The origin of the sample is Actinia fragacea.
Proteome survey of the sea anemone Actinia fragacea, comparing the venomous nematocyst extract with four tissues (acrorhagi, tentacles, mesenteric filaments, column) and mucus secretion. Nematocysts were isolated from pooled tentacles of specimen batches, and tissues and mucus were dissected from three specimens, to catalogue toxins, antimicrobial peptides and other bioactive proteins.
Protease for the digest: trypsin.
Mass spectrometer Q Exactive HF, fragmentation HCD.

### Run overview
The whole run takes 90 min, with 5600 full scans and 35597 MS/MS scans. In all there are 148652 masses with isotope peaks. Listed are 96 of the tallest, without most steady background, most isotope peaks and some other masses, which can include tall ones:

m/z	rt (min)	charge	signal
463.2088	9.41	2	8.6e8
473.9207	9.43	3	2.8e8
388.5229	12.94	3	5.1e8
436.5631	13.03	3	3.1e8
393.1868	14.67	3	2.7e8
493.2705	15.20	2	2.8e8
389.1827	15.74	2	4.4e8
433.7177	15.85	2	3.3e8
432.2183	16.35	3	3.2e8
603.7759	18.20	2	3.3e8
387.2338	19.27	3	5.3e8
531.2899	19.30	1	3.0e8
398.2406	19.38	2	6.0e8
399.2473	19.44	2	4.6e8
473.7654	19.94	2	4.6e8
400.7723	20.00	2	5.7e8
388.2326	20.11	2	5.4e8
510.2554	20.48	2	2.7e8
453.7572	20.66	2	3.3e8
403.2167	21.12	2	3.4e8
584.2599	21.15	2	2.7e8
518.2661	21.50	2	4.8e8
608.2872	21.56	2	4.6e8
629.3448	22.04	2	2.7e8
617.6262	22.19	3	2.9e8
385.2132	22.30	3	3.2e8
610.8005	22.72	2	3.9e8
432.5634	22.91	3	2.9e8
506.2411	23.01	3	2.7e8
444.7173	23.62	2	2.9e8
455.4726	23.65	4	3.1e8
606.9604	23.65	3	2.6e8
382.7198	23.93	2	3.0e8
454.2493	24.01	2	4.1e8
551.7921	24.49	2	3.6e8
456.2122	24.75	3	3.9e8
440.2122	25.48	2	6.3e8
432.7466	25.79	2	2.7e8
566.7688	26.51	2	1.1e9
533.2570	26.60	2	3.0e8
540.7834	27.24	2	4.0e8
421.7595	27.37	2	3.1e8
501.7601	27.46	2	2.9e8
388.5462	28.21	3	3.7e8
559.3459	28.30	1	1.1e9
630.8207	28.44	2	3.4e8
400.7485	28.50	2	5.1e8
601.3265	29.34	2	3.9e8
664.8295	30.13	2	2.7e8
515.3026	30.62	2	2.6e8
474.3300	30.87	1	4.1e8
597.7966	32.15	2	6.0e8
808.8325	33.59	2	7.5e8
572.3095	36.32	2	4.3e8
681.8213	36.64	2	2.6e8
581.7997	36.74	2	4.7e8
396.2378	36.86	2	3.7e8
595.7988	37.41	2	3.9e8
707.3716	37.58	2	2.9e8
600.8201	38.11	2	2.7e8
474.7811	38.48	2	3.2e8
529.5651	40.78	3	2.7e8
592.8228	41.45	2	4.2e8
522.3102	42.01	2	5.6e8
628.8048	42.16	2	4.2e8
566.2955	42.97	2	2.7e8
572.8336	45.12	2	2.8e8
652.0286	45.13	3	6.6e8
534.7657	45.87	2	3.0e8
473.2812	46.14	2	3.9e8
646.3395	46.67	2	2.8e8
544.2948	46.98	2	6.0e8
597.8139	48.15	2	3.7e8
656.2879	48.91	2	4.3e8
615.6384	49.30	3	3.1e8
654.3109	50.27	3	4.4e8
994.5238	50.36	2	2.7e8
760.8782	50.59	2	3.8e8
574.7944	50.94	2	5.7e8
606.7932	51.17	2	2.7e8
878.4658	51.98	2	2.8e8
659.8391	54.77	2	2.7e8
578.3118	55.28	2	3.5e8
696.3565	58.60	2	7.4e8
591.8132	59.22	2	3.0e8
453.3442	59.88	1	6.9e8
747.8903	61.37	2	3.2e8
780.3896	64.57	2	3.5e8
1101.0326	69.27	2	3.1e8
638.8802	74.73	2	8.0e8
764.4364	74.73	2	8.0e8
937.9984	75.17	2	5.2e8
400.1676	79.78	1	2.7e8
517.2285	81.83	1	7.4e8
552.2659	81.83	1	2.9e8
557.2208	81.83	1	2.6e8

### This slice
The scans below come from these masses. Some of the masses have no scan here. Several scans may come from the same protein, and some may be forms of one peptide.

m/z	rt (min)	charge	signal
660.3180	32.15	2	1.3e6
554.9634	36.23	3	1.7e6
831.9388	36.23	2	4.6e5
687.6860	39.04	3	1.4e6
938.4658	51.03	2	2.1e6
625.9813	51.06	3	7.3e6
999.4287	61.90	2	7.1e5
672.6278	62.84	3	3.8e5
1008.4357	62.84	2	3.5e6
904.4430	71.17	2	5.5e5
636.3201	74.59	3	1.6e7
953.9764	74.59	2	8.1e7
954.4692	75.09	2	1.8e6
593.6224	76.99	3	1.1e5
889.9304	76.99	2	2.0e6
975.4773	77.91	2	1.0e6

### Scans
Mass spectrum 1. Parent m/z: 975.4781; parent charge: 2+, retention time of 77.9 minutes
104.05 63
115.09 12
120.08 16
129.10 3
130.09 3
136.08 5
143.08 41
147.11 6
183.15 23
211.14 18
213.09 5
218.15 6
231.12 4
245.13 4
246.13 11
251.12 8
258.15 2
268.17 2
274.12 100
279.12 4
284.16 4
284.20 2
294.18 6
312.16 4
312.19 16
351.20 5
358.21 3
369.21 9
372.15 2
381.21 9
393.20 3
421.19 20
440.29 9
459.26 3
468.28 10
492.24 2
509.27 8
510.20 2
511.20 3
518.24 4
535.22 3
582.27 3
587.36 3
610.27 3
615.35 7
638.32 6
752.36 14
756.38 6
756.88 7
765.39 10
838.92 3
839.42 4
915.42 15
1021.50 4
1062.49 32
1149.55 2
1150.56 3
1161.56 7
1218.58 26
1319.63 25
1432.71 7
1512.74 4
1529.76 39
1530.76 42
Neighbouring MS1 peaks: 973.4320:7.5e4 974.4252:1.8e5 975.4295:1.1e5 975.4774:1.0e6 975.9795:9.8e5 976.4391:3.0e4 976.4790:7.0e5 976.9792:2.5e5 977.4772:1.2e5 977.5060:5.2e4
Leading candidate: [Carbamyl]-VMFPLTGVFYNEQYAK
Certainty: 90%
From: Uncharacterized protein LOC116294986 (LOC116294986, A0A6P8HTI4, Actinia tenebrosa)
Fragment ions:
  104.05 imm M
  115.09 a1
  120.08 imm F
  129.10 y1-H2O
  130.09 y1-NH3
  136.08 imm Y
  143.08 b1
  147.11 y1
  183.15 int(PL-CO)
  211.14 int(PL)
  218.15 y2
  245.13 int(FP)
  246.13 a2
  251.12 int(MF-CO)
  258.15 int(TGV)
  274.12 b2
  279.12 int(MF)
  294.18 int(PLT-H2O)
  312.19 int(PLT)
  358.21 int(FPL)
  369.21 int(PLTG)
  372.15 int(NEQ)
  381.21 y3
  393.20 a3
  421.19 b3
  459.26 int(FPLT)
  468.28 int(PLTGV)
  492.24 y4-NH3
  509.27 y4
  518.24 b4
  535.22 int(YNEQ)
  615.35 int(PLTGVF)
  638.32 y5
  752.36 y6
  756.38 y13-H2O++
  756.88 y13-H2O++ M+1
  765.39 y13++
  838.92 y14++
  839.42 y14++ M+1
  915.42 y7
  1062.49 y8
  1161.56 y9
  1218.58 y10
  1319.63 y11
  1432.71 y12
  1512.74 y13-NH3
  1529.76 y13
  1530.76 y13 M+1

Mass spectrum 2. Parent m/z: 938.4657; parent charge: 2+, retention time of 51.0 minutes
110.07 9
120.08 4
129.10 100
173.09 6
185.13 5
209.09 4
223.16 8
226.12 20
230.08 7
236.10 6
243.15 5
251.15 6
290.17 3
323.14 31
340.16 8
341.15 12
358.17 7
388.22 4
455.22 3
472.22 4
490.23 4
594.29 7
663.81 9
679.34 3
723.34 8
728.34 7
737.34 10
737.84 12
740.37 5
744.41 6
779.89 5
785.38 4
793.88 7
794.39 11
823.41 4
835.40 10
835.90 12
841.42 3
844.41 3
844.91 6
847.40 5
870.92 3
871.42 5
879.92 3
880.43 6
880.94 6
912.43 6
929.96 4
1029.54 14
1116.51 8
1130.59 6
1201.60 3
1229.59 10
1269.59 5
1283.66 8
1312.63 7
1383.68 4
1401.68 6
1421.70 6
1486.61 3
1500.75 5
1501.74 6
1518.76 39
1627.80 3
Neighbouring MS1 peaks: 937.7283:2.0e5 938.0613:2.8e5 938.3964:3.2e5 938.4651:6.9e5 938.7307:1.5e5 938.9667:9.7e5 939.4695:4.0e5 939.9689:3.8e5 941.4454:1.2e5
Leading candidate: DNKPGSFTPTSHGFLTAV
Certainty: 99%
From: Uncharacterized protein LOC116294986 (LOC116294986, A0A6P8HTI4, Actinia tenebrosa)
Fragment ions:
  110.07 imm H
  120.08 imm F
  230.08 b2
  290.17 y3
  340.16 b3-H2O
  341.15 b3-NH3
  358.17 b3
  455.22 b4
  490.23 int(PGSFT)
  663.81 b13++
  728.34 b7-H2O
  737.34 b14++
  737.84 b14++ M+1
  744.41 y7
  785.38 b15-NH3++
  793.88 b15++
  794.39 b15++ M+1
  835.40 b16-H2O++
  835.90 b16-NH3++
  844.41 b16++
  847.40 b8
  870.92 b17-H2O++
  871.42 b17-NH3++
  879.92 b17++
  880.43 b17++ M+1
  880.94 y17++
  929.96 precursor-NH3++
  1029.54 y10
  1130.59 y11
  1269.59 b12
  1421.70 y14
  1500.75 y15-H2O
  1501.74 y15-H2O M+1
  1518.76 y15

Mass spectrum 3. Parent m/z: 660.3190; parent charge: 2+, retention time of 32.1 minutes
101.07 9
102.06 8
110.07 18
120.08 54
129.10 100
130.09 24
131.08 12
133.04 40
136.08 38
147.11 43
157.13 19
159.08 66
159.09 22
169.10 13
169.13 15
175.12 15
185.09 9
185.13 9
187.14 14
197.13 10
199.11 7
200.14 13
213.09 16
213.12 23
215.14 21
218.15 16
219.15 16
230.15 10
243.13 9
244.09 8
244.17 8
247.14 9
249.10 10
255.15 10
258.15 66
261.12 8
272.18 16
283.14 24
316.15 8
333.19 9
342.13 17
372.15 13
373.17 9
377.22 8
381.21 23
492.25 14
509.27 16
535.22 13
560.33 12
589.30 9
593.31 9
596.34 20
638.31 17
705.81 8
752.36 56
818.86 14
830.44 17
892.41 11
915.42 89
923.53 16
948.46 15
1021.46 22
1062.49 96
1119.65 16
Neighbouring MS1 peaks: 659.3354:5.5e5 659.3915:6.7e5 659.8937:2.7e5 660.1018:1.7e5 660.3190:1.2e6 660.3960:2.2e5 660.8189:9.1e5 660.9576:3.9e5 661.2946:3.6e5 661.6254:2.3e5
Against scan 1, this peptide measures about 630.32 Da lighter. The peaks in common include scan 1's y1, y2, y3, y4, y5, y6, y7 and y8.
Leading candidate: TGVFYNEQYAK
Certainty: 99%
From: Uncharacterized protein LOC116294986 (LOC116294986, A0A6P8HTI4, Actinia tenebrosa)
Fragment ions:
  101.07 imm Q
  102.06 imm E
  120.08 imm F
  129.10 y1-H2O
  130.09 y1-NH3
  131.08 a2
  136.08 imm Y
  147.11 y1
  159.08 b2
  200.14 y2-H2O
  218.15 y2
  219.15 int(VF-CO)
  230.15 a3
  244.09 int(NE)
  247.14 int(VF)
  258.15 b3
  372.15 int(NEQ)
  381.21 y3
  492.25 y4-NH3
  509.27 y4
  535.22 int(YNEQ)
  638.31 y5
  752.36 y6
  915.42 y7
  1062.49 y8

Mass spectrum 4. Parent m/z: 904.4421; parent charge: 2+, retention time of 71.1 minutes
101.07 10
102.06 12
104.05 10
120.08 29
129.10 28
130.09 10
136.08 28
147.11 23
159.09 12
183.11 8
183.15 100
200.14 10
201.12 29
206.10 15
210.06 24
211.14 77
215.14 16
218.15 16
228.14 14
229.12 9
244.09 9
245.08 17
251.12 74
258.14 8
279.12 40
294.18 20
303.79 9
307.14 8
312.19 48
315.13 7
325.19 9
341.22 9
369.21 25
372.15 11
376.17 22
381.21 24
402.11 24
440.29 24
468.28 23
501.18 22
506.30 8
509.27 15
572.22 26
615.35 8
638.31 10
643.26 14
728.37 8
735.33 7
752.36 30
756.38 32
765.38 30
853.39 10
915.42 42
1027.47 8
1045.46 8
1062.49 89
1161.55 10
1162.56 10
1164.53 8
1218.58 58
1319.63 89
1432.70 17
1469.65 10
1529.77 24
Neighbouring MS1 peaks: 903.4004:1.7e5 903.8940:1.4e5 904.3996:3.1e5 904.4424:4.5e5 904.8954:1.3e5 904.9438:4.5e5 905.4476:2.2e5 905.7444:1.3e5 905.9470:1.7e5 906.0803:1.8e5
Relative to scan 3, the neutral mass is about 488.25 Da heavier. Recurring here: scan 3's y1, y2, y3, y4, y5, y6, y7 and y8.
Leading candidate: MFPLTGVFYNEQYAK
Certainty: 99%
From: Uncharacterized protein LOC116294986 (LOC116294986, A0A6P8HTI4, Actinia tenebrosa)
Fragment ions:
  101.07 imm Q
  102.06 imm E
  104.05 imm M
  120.08 imm F
  129.10 y1-H2O
  130.09 y1-NH3
  136.08 imm Y
  147.11 y1
  183.15 int(PL-CO)
  200.14 y2-H2O
  201.12 y2-NH3
  211.14 int(PL)
  215.14 int(LT)
  218.15 y2
  244.09 int(NE)
  251.12 a2
  258.14 int(TGV)
  279.12 b2
  294.18 int(PLT-H2O)
  312.19 int(PLT)
  369.21 int(PLTG)
  372.15 int(NEQ)
  376.17 b3
  381.21 y3
  468.28 int(PLTGV)
  509.27 y4
  615.35 int(PLTGVF)
  638.31 y5
  735.33 y6-NH3
  752.36 y6
  756.38 y13-H2O++
  765.38 y13++
  915.42 y7
  1045.46 y8-NH3
  1062.49 y8
  1161.55 y9
  1162.56 y9 M+1
  1218.58 y10
  1319.63 y11
  1432.70 y12
  1529.77 y13

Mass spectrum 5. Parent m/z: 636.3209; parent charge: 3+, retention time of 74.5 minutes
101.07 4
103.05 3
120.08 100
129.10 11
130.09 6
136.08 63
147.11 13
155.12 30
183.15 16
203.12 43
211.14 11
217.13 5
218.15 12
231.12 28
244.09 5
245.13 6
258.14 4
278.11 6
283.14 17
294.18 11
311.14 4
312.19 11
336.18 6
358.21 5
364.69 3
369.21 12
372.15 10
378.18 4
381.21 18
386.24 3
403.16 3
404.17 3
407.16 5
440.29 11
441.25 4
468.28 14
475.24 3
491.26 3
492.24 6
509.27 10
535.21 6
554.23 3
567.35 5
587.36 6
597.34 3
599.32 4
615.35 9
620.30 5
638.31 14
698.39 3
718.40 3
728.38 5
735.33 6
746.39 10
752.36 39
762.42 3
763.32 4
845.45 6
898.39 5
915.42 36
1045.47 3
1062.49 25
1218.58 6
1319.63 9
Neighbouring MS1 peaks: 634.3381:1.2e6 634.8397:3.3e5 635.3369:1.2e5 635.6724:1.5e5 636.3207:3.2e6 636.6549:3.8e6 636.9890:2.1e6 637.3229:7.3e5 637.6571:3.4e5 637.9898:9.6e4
Relative to scan 1, the neutral mass is about 43.00 Da lighter. Shared peaks include that scan's y3, y4, y5, y6, y7, y8, y10 and y11. Shifted by that mass: scan 1's b2 to 231.12, b3 to 378.18, b4 to 475.24.
Leading candidate: VMFPLTGVFYNEQYAK
Certainty: 99%
From: Uncharacterized protein LOC116294986 (LOC116294986, A0A6P8HTI4, Actinia tenebrosa)
Fragment ions:
  101.07 imm Q
  120.08 imm F
  129.10 y1-H2O
  130.09 y1-NH3
  136.08 imm Y
  147.11 y1
  183.15 int(PL-CO)
  203.12 a2
  211.14 int(PL)
  217.13 int(FP-CO)
  218.15 y2
  231.12 b2
  244.09 int(NE)
  245.13 int(FP)
  258.14 int(TGV)
  278.11 int(YN)
  283.14 int(FY-CO)
  294.18 int(PLT-H2O)
  311.14 int(FY)
  312.19 int(PLT)
  358.21 int(FPL)
  369.21 int(PLTG)
  372.15 int(NEQ)
  378.18 b3
  381.21 y3
  407.16 int(YNE)
  468.28 int(PLTGV)
  475.24 b4
  491.26 y4-H2O
  492.24 y4-NH3
  509.27 y4
  535.21 int(YNEQ)
  554.23 int(FYNE)
  615.35 int(PLTGVF)
  620.30 y5-H2O
  638.31 y5
  718.40 a7
  728.38 b7-H2O
  735.33 y6-NH3
  746.39 b7
  752.36 y6
  845.45 b8
  898.39 y7-NH3
  915.42 y7
  1045.47 y8-NH3
  1062.49 y8
  1218.58 y10
  1319.63 y11

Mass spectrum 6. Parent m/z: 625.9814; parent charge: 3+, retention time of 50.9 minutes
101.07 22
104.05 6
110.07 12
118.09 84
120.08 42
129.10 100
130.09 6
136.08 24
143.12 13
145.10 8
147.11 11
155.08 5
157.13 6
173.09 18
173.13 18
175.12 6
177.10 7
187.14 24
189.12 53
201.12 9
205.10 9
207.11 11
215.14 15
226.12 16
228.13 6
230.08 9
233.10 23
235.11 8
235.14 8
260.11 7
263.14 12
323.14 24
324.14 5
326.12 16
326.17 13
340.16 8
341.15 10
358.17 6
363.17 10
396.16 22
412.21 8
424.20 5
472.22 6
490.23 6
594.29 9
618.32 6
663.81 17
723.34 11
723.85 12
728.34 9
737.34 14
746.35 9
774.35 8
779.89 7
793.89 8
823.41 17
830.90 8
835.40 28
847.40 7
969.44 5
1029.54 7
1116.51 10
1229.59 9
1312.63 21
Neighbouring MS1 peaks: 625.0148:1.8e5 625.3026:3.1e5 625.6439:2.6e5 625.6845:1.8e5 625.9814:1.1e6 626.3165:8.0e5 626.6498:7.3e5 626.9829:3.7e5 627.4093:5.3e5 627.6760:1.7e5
The same neutral mass as scan 2, at another charge and at about the same time. Recurring here: that scan's b2, b3, b8, b13++, b14++, b15++ and y10.
Leading candidate: DNKPGSFTPTSHGFLTAV
Certainty: 99%
From: Uncharacterized protein LOC116294986 (LOC116294986, A0A6P8HTI4, Actinia tenebrosa)
Fragment ions:
  110.07 imm H
  118.09 y1
  120.08 imm F
  189.12 y2
  230.08 b2
  340.16 b3-H2O
  341.15 b3-NH3
  358.17 b3
  424.20 b8++
  490.23 int(PGSFT)
  663.81 b13++
  728.34 b7-H2O
  737.34 b14++
  746.35 b7
  793.89 b15++
  835.40 b16-H2O++
  847.40 b8
  1029.54 y10

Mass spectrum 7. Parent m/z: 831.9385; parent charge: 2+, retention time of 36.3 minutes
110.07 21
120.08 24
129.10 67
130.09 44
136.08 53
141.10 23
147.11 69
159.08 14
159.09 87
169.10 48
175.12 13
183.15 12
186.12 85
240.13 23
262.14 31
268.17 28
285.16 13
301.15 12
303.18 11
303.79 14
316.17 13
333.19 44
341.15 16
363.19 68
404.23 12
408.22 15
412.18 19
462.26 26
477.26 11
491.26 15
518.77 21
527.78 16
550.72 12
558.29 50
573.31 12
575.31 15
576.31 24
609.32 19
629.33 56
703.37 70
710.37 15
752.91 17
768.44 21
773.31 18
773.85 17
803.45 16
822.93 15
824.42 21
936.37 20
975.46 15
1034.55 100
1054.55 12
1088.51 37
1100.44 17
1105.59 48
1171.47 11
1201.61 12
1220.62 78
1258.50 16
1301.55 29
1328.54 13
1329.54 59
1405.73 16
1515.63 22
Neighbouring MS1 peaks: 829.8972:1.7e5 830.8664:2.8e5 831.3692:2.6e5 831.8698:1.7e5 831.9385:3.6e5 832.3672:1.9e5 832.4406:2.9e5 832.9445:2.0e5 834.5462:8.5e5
Leading candidate: ASVK[Carbamidomethyl]DAPLNTFVTDK
Certainty: 90%
From: Uncharacterized protein LOC116294986 (LOC116294986, A0A6P8HTI4, Actinia tenebrosa)
Fragment ions:
  120.08 imm F
  129.10 y1-H2O
  130.09 y1-NH3
  141.10 int(AP-CO)
  147.11 y1
  159.08 b2
  169.10 int(AP)
  240.13 b3-H2O
  262.14 y2
  301.15 int(K[Carbamidomethyl]D)
  363.19 y3
  462.26 y4
  477.26 b9++
  518.77 b10-H2O++
  527.78 b10++
  558.29 b5
  573.31 int(PLNTF)
  609.32 y5
  629.33 b6
  703.37 y12++
  710.37 y6
  752.91 y13++
  822.93 precursor-H2O++
  824.42 y7
  1034.55 y9
  1054.55 b10
  1105.59 y10
  1201.61 b11
  1220.62 y11
  1405.73 y12

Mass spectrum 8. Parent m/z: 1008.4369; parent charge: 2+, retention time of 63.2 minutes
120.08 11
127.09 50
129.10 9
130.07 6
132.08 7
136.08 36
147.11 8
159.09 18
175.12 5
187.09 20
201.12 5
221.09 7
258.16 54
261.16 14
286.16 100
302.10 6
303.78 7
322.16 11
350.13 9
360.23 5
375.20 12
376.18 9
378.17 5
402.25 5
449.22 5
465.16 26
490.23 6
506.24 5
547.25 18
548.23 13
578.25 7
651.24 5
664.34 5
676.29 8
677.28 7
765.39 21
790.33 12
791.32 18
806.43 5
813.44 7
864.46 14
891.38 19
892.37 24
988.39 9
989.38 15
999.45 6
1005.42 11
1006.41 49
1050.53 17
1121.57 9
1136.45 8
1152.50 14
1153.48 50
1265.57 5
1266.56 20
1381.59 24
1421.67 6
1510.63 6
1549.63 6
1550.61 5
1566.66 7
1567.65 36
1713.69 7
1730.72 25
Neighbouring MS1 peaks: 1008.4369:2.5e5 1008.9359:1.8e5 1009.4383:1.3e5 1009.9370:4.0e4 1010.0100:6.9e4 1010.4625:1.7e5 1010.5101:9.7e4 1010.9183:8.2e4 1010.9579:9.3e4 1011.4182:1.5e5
Leading candidate: VWYGEDLFNTN[Deamidated]EGDNGGK
Certainty: 85%
Lower-ranked matches: VWYGEDLFN[Deamidated]TNEGDNGGK 5%; VWYGEDLFNTNEGDN[Deamidated]GGK 5%
From: Uncharacterized protein LOC116294986 (LOC116294986, A0A6P8HTI4, Actinia tenebrosa)
Fragment ions (top candidate):
  120.08 imm F
  129.10 y1-H2O
  136.08 imm Y
  147.11 y1
  159.09 imm W
  221.09 int(YG)
  258.16 a2
  261.16 y3
  286.16 b2
  302.10 int(GED)
  350.13 int(YGE)
  375.20 y4
  376.18 int(DLF)
  449.22 b3
  465.16 int(YGED)
  490.23 y5
  506.24 b4
  547.25 y6
  676.29 y7
  791.32 y8
  892.37 y9
  988.39 y10-H2O
  989.38 y10-NH3
  1006.41 y10
  1136.45 y11-NH3
  1153.48 y11
  1266.56 y12
  1381.59 y13
  1510.63 y14
  1549.63 y15-H2O
  1550.61 y15-NH3
  1567.65 y15
  1713.69 y16-NH3
  1730.72 y16

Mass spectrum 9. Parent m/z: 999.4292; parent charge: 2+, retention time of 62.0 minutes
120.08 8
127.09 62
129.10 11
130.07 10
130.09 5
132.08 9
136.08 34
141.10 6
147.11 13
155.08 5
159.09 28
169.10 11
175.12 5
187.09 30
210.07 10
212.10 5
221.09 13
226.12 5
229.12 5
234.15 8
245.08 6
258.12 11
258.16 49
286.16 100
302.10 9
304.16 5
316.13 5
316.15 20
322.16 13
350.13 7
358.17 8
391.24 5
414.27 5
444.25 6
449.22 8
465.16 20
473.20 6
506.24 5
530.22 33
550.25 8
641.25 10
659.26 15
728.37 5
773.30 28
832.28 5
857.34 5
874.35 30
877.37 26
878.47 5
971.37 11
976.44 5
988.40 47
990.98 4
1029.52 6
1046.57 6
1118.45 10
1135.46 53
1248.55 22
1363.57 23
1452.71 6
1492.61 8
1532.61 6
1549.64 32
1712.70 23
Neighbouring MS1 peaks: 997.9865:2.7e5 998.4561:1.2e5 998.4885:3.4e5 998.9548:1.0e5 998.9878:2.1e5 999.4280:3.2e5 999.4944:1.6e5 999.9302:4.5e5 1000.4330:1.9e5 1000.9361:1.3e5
Against scan 8, this peptide measures about 18.02 Da lighter. Shared peaks include that scan's b2, b3, b4 and y1. Moved by the same mass: that scan's y8 to 773.30, y9 to 874.35, y10 to 988.40, y11 to 1135.46, y12 to 1248.55.
Leading candidate: VWYGEDLFNTNEGDN[Ammonia-loss]GGK
Certainty: 65%
From: Uncharacterized protein LOC116294986 (LOC116294986, A0A6P8HTI4, Actinia tenebrosa), if the peptide is right
Fragment ions:
  120.08 imm F
  129.10 y1-H2O
  130.09 y1-NH3
  136.08 imm Y
  147.11 y1
  159.09 imm W
  221.09 int(YG)
  229.12 int(DL)
  245.08 int(ED)
  258.16 a2
  286.16 b2
  302.10 int(GED)
  350.13 int(YGE)
  358.17 y4
  449.22 b3
  465.16 int(YGED)
  473.20 y5
  506.24 b4
  530.22 y6
  641.25 y7-H2O
  659.26 y7
  773.30 y8
  874.35 y9
  971.37 y10-NH3
  988.40 y10
  1118.45 y11-NH3
  1135.46 y11
  1248.55 y12
  1363.57 y13
  1492.61 y14
  1532.61 y15-NH3
  1549.64 y15
  1712.70 y16

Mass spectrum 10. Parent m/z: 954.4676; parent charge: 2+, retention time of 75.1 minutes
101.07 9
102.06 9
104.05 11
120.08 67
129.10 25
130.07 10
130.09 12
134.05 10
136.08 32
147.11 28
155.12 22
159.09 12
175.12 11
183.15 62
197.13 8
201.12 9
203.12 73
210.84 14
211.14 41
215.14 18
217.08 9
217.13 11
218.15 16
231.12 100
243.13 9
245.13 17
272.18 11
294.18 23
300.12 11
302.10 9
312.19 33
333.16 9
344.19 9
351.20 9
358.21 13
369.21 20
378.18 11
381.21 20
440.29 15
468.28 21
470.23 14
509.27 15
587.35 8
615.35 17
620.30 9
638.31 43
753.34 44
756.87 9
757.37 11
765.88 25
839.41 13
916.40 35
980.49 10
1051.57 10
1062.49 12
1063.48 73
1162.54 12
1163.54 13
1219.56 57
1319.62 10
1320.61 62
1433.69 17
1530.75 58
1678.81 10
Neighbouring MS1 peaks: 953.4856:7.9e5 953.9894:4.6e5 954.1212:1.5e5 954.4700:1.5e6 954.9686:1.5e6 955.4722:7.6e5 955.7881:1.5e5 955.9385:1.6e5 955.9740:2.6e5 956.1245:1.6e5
Against scan 5, the neutral mass is about 0.98 Da heavier. Recurring here: scan 5's b2, b3, y1, y2, y3, y4 and y5. Shifted by that mass: scan 5's y6 to 753.34, y7 to 916.40, y8 to 1063.48, y10 to 1219.56, y11 to 1320.61.
Leading candidate: VMFPLTGVFYN[Deamidated]EQYAK
Certainty: 99%
From: Uncharacterized protein LOC116294986 (LOC116294986, A0A6P8HTI4, Actinia tenebrosa)
Fragment ions:
  101.07 imm Q
  102.06 imm E
  104.05 imm M
  120.08 imm F
  129.10 y1-H2O
  130.09 y1-NH3
  136.08 imm Y
  147.11 y1
  183.15 int(PL-CO)
  197.13 int(LT-H2O)
  201.12 y2-NH3
  203.12 a2
  211.14 int(PL)
  215.14 int(LT)
  217.13 int(FP-CO)
  218.15 y2
  231.12 b2
  245.13 int(FP)
  294.18 int(PLT-H2O)
  312.19 int(PLT)
  358.21 int(FPL)
  369.21 int(PLTG)
  378.18 b3
  381.21 y3
  468.28 int(PLTGV)
  509.27 y4
  615.35 int(PLTGVF)
  620.30 y5-H2O
  638.31 y5
  753.34 y6
  756.87 y13-H2O++
  757.37 y13-NH3++
  765.88 y13++
  839.41 y14++
  916.40 y7
  1063.48 y8
  1162.54 y9
  1163.54 y9 M+1
  1219.56 y10
  1320.61 y11
  1433.69 y12
  1530.75 y13

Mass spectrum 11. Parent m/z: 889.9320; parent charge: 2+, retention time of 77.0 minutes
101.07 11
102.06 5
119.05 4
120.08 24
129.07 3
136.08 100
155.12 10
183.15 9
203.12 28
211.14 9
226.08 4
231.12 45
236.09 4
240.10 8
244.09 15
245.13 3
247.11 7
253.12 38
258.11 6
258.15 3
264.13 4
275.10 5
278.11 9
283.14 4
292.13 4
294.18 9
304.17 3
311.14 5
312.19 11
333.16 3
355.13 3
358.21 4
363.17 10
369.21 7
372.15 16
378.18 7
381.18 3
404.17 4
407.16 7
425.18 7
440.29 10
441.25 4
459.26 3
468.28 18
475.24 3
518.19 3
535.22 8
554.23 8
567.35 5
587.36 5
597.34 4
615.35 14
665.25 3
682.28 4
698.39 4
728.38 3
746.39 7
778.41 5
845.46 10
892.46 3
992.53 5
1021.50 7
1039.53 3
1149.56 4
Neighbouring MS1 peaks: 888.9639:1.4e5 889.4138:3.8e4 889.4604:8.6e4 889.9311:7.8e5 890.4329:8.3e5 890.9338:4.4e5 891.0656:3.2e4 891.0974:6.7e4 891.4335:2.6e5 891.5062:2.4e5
Compared with scan 5, this peptide measures about 128.09 Da lighter. Shared peaks include scan 5's b2, b3, b4, b7 and b8. Shifted by that mass: that scan's y3 to 253.12 (y2 here), y4 to 381.18 (y3 here).
Leading candidate: VMFPLTGVFYNEQYA
Certainty: 99%
From: Uncharacterized protein LOC116294986 (LOC116294986, A0A6P8HTI4, Actinia tenebrosa)
Fragment ions:
  101.07 imm Q
  102.06 imm E
  120.08 imm F
  136.08 imm Y
  183.15 int(PL-CO)
  203.12 a2
  211.14 int(PL)
  226.08 int(NE-H2O)
  231.12 b2
  240.10 int(EQ-H2O)
  244.09 int(NE)
  245.13 int(FP)
  253.12 y2
  258.11 int(EQ)
  258.15 int(TGV)
  264.13 int(QY-CO)
  278.11 int(YN)
  283.14 int(FY-CO)
  292.13 int(QY)
  294.18 int(PLT-H2O)
  304.17 int(GVF)
  311.14 int(FY)
  312.19 int(PLT)
  358.21 int(FPL)
  363.17 y3-H2O
  369.21 int(PLTG)
  372.15 int(NEQ)
  378.18 b3
  381.18 y3
  407.16 int(YNE)
  425.18 int(FYN)
  459.26 int(FPLT)
  468.28 int(PLTGV)
  475.24 b4
  535.22 int(YNEQ)
  554.23 int(FYNE)
  615.35 int(PLTGVF)
  728.38 b7-H2O
  746.39 b7
  845.46 b8
  992.53 b9

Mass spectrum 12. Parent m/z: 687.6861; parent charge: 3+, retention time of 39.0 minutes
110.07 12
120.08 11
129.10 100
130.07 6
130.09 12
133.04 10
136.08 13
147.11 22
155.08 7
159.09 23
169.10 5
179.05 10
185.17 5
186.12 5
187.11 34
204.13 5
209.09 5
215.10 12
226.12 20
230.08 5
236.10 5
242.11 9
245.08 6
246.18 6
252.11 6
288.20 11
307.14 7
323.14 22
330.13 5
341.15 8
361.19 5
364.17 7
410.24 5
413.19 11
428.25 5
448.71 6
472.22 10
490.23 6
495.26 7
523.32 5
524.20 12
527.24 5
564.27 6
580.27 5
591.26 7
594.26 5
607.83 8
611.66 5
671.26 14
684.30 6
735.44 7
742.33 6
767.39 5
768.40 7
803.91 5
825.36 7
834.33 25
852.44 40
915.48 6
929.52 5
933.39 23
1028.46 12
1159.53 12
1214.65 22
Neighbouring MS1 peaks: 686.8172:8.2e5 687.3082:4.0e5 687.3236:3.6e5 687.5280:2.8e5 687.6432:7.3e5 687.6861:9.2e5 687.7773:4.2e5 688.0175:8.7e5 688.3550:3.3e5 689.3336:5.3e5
Leading candidate: DNKPGSFTPTSH[Carbamidomethyl]GFLTAVK
Certainty: 40%
From: Uncharacterized protein LOC116294986 (LOC116294986, A0A6P8HTI4, Actinia tenebrosa), if the peptide is right
Fragment ions:
  110.07 imm H
  120.08 imm F
  129.10 y1-H2O
  130.09 y1-NH3
  147.11 y1
  230.08 b2
  242.11 int(PGS)
  246.18 y2
  341.15 b3-NH3
  490.23 int(PGSFT)
  607.83 y11++
  735.44 y7
  803.91 y15++
  852.44 y16++
  929.52 y8
  1214.65 y11

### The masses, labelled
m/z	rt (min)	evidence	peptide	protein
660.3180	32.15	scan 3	TGVFYNEQYAK	Uncharacterized protein LOC116294986 (A0A6P8HTI4)
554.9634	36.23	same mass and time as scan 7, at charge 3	ASVK[Carbamidomethyl]DAPLNTFVTDK	Uncharacterized protein LOC116294986 (A0A6P8HTI4)
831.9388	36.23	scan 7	ASVK[Carbamidomethyl]DAPLNTFVTDK	Uncharacterized protein LOC116294986 (A0A6P8HTI4)
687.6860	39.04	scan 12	DNKPGSFTPTSH[Carbamidomethyl]GFLTAVK (only a guess)	Uncharacterized protein LOC116294986 (A0A6P8HTI4), if the peptide is right
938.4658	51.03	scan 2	DNKPGSFTPTSHGFLTAV	Uncharacterized protein LOC116294986 (A0A6P8HTI4)
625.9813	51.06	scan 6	DNKPGSFTPTSHGFLTAV	Uncharacterized protein LOC116294986 (A0A6P8HTI4)
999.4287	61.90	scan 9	VWYGEDLFNTNEGDN[Ammonia-loss]GGK (uncertain)	Uncharacterized protein LOC116294986 (A0A6P8HTI4), if the peptide is right
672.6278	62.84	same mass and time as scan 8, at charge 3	VWYGEDLFNTN[Deamidated]EGDNGGK (site uncertain)	Uncharacterized protein LOC116294986 (A0A6P8HTI4)
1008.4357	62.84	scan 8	VWYGEDLFNTN[Deamidated]EGDNGGK (site uncertain)	Uncharacterized protein LOC116294986 (A0A6P8HTI4)
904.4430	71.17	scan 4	MFPLTGVFYNEQYAK	Uncharacterized protein LOC116294986 (A0A6P8HTI4)
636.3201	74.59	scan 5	VMFPLTGVFYNEQYAK	Uncharacterized protein LOC116294986 (A0A6P8HTI4)
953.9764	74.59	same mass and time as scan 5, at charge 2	VMFPLTGVFYNEQYAK	Uncharacterized protein LOC116294986 (A0A6P8HTI4)
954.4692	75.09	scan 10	VMFPLTGVFYN[Deamidated]EQYAK	Uncharacterized protein LOC116294986 (A0A6P8HTI4)
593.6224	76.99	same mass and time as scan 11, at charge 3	VMFPLTGVFYNEQYA	Uncharacterized protein LOC116294986 (A0A6P8HTI4)
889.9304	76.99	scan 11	VMFPLTGVFYNEQYA	Uncharacterized protein LOC116294986 (A0A6P8HTI4)
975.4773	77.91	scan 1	[Carbamyl]-VMFPLTGVFYNEQYAK	Uncharacterized protein LOC116294986 (A0A6P8HTI4)

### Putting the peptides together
- Scans 1, 2, 3, 4, 5, 6, 7, 8, 10 and 11: 7 peptides of Uncharacterized protein LOC116294986 (LOC116294986, A0A6P8HTI4, Actinia tenebrosa). These scans cover residues 44-61, 89-103, 107-122 and 160-177 of its 187 residues. Scans 9 and 12 may belong here too.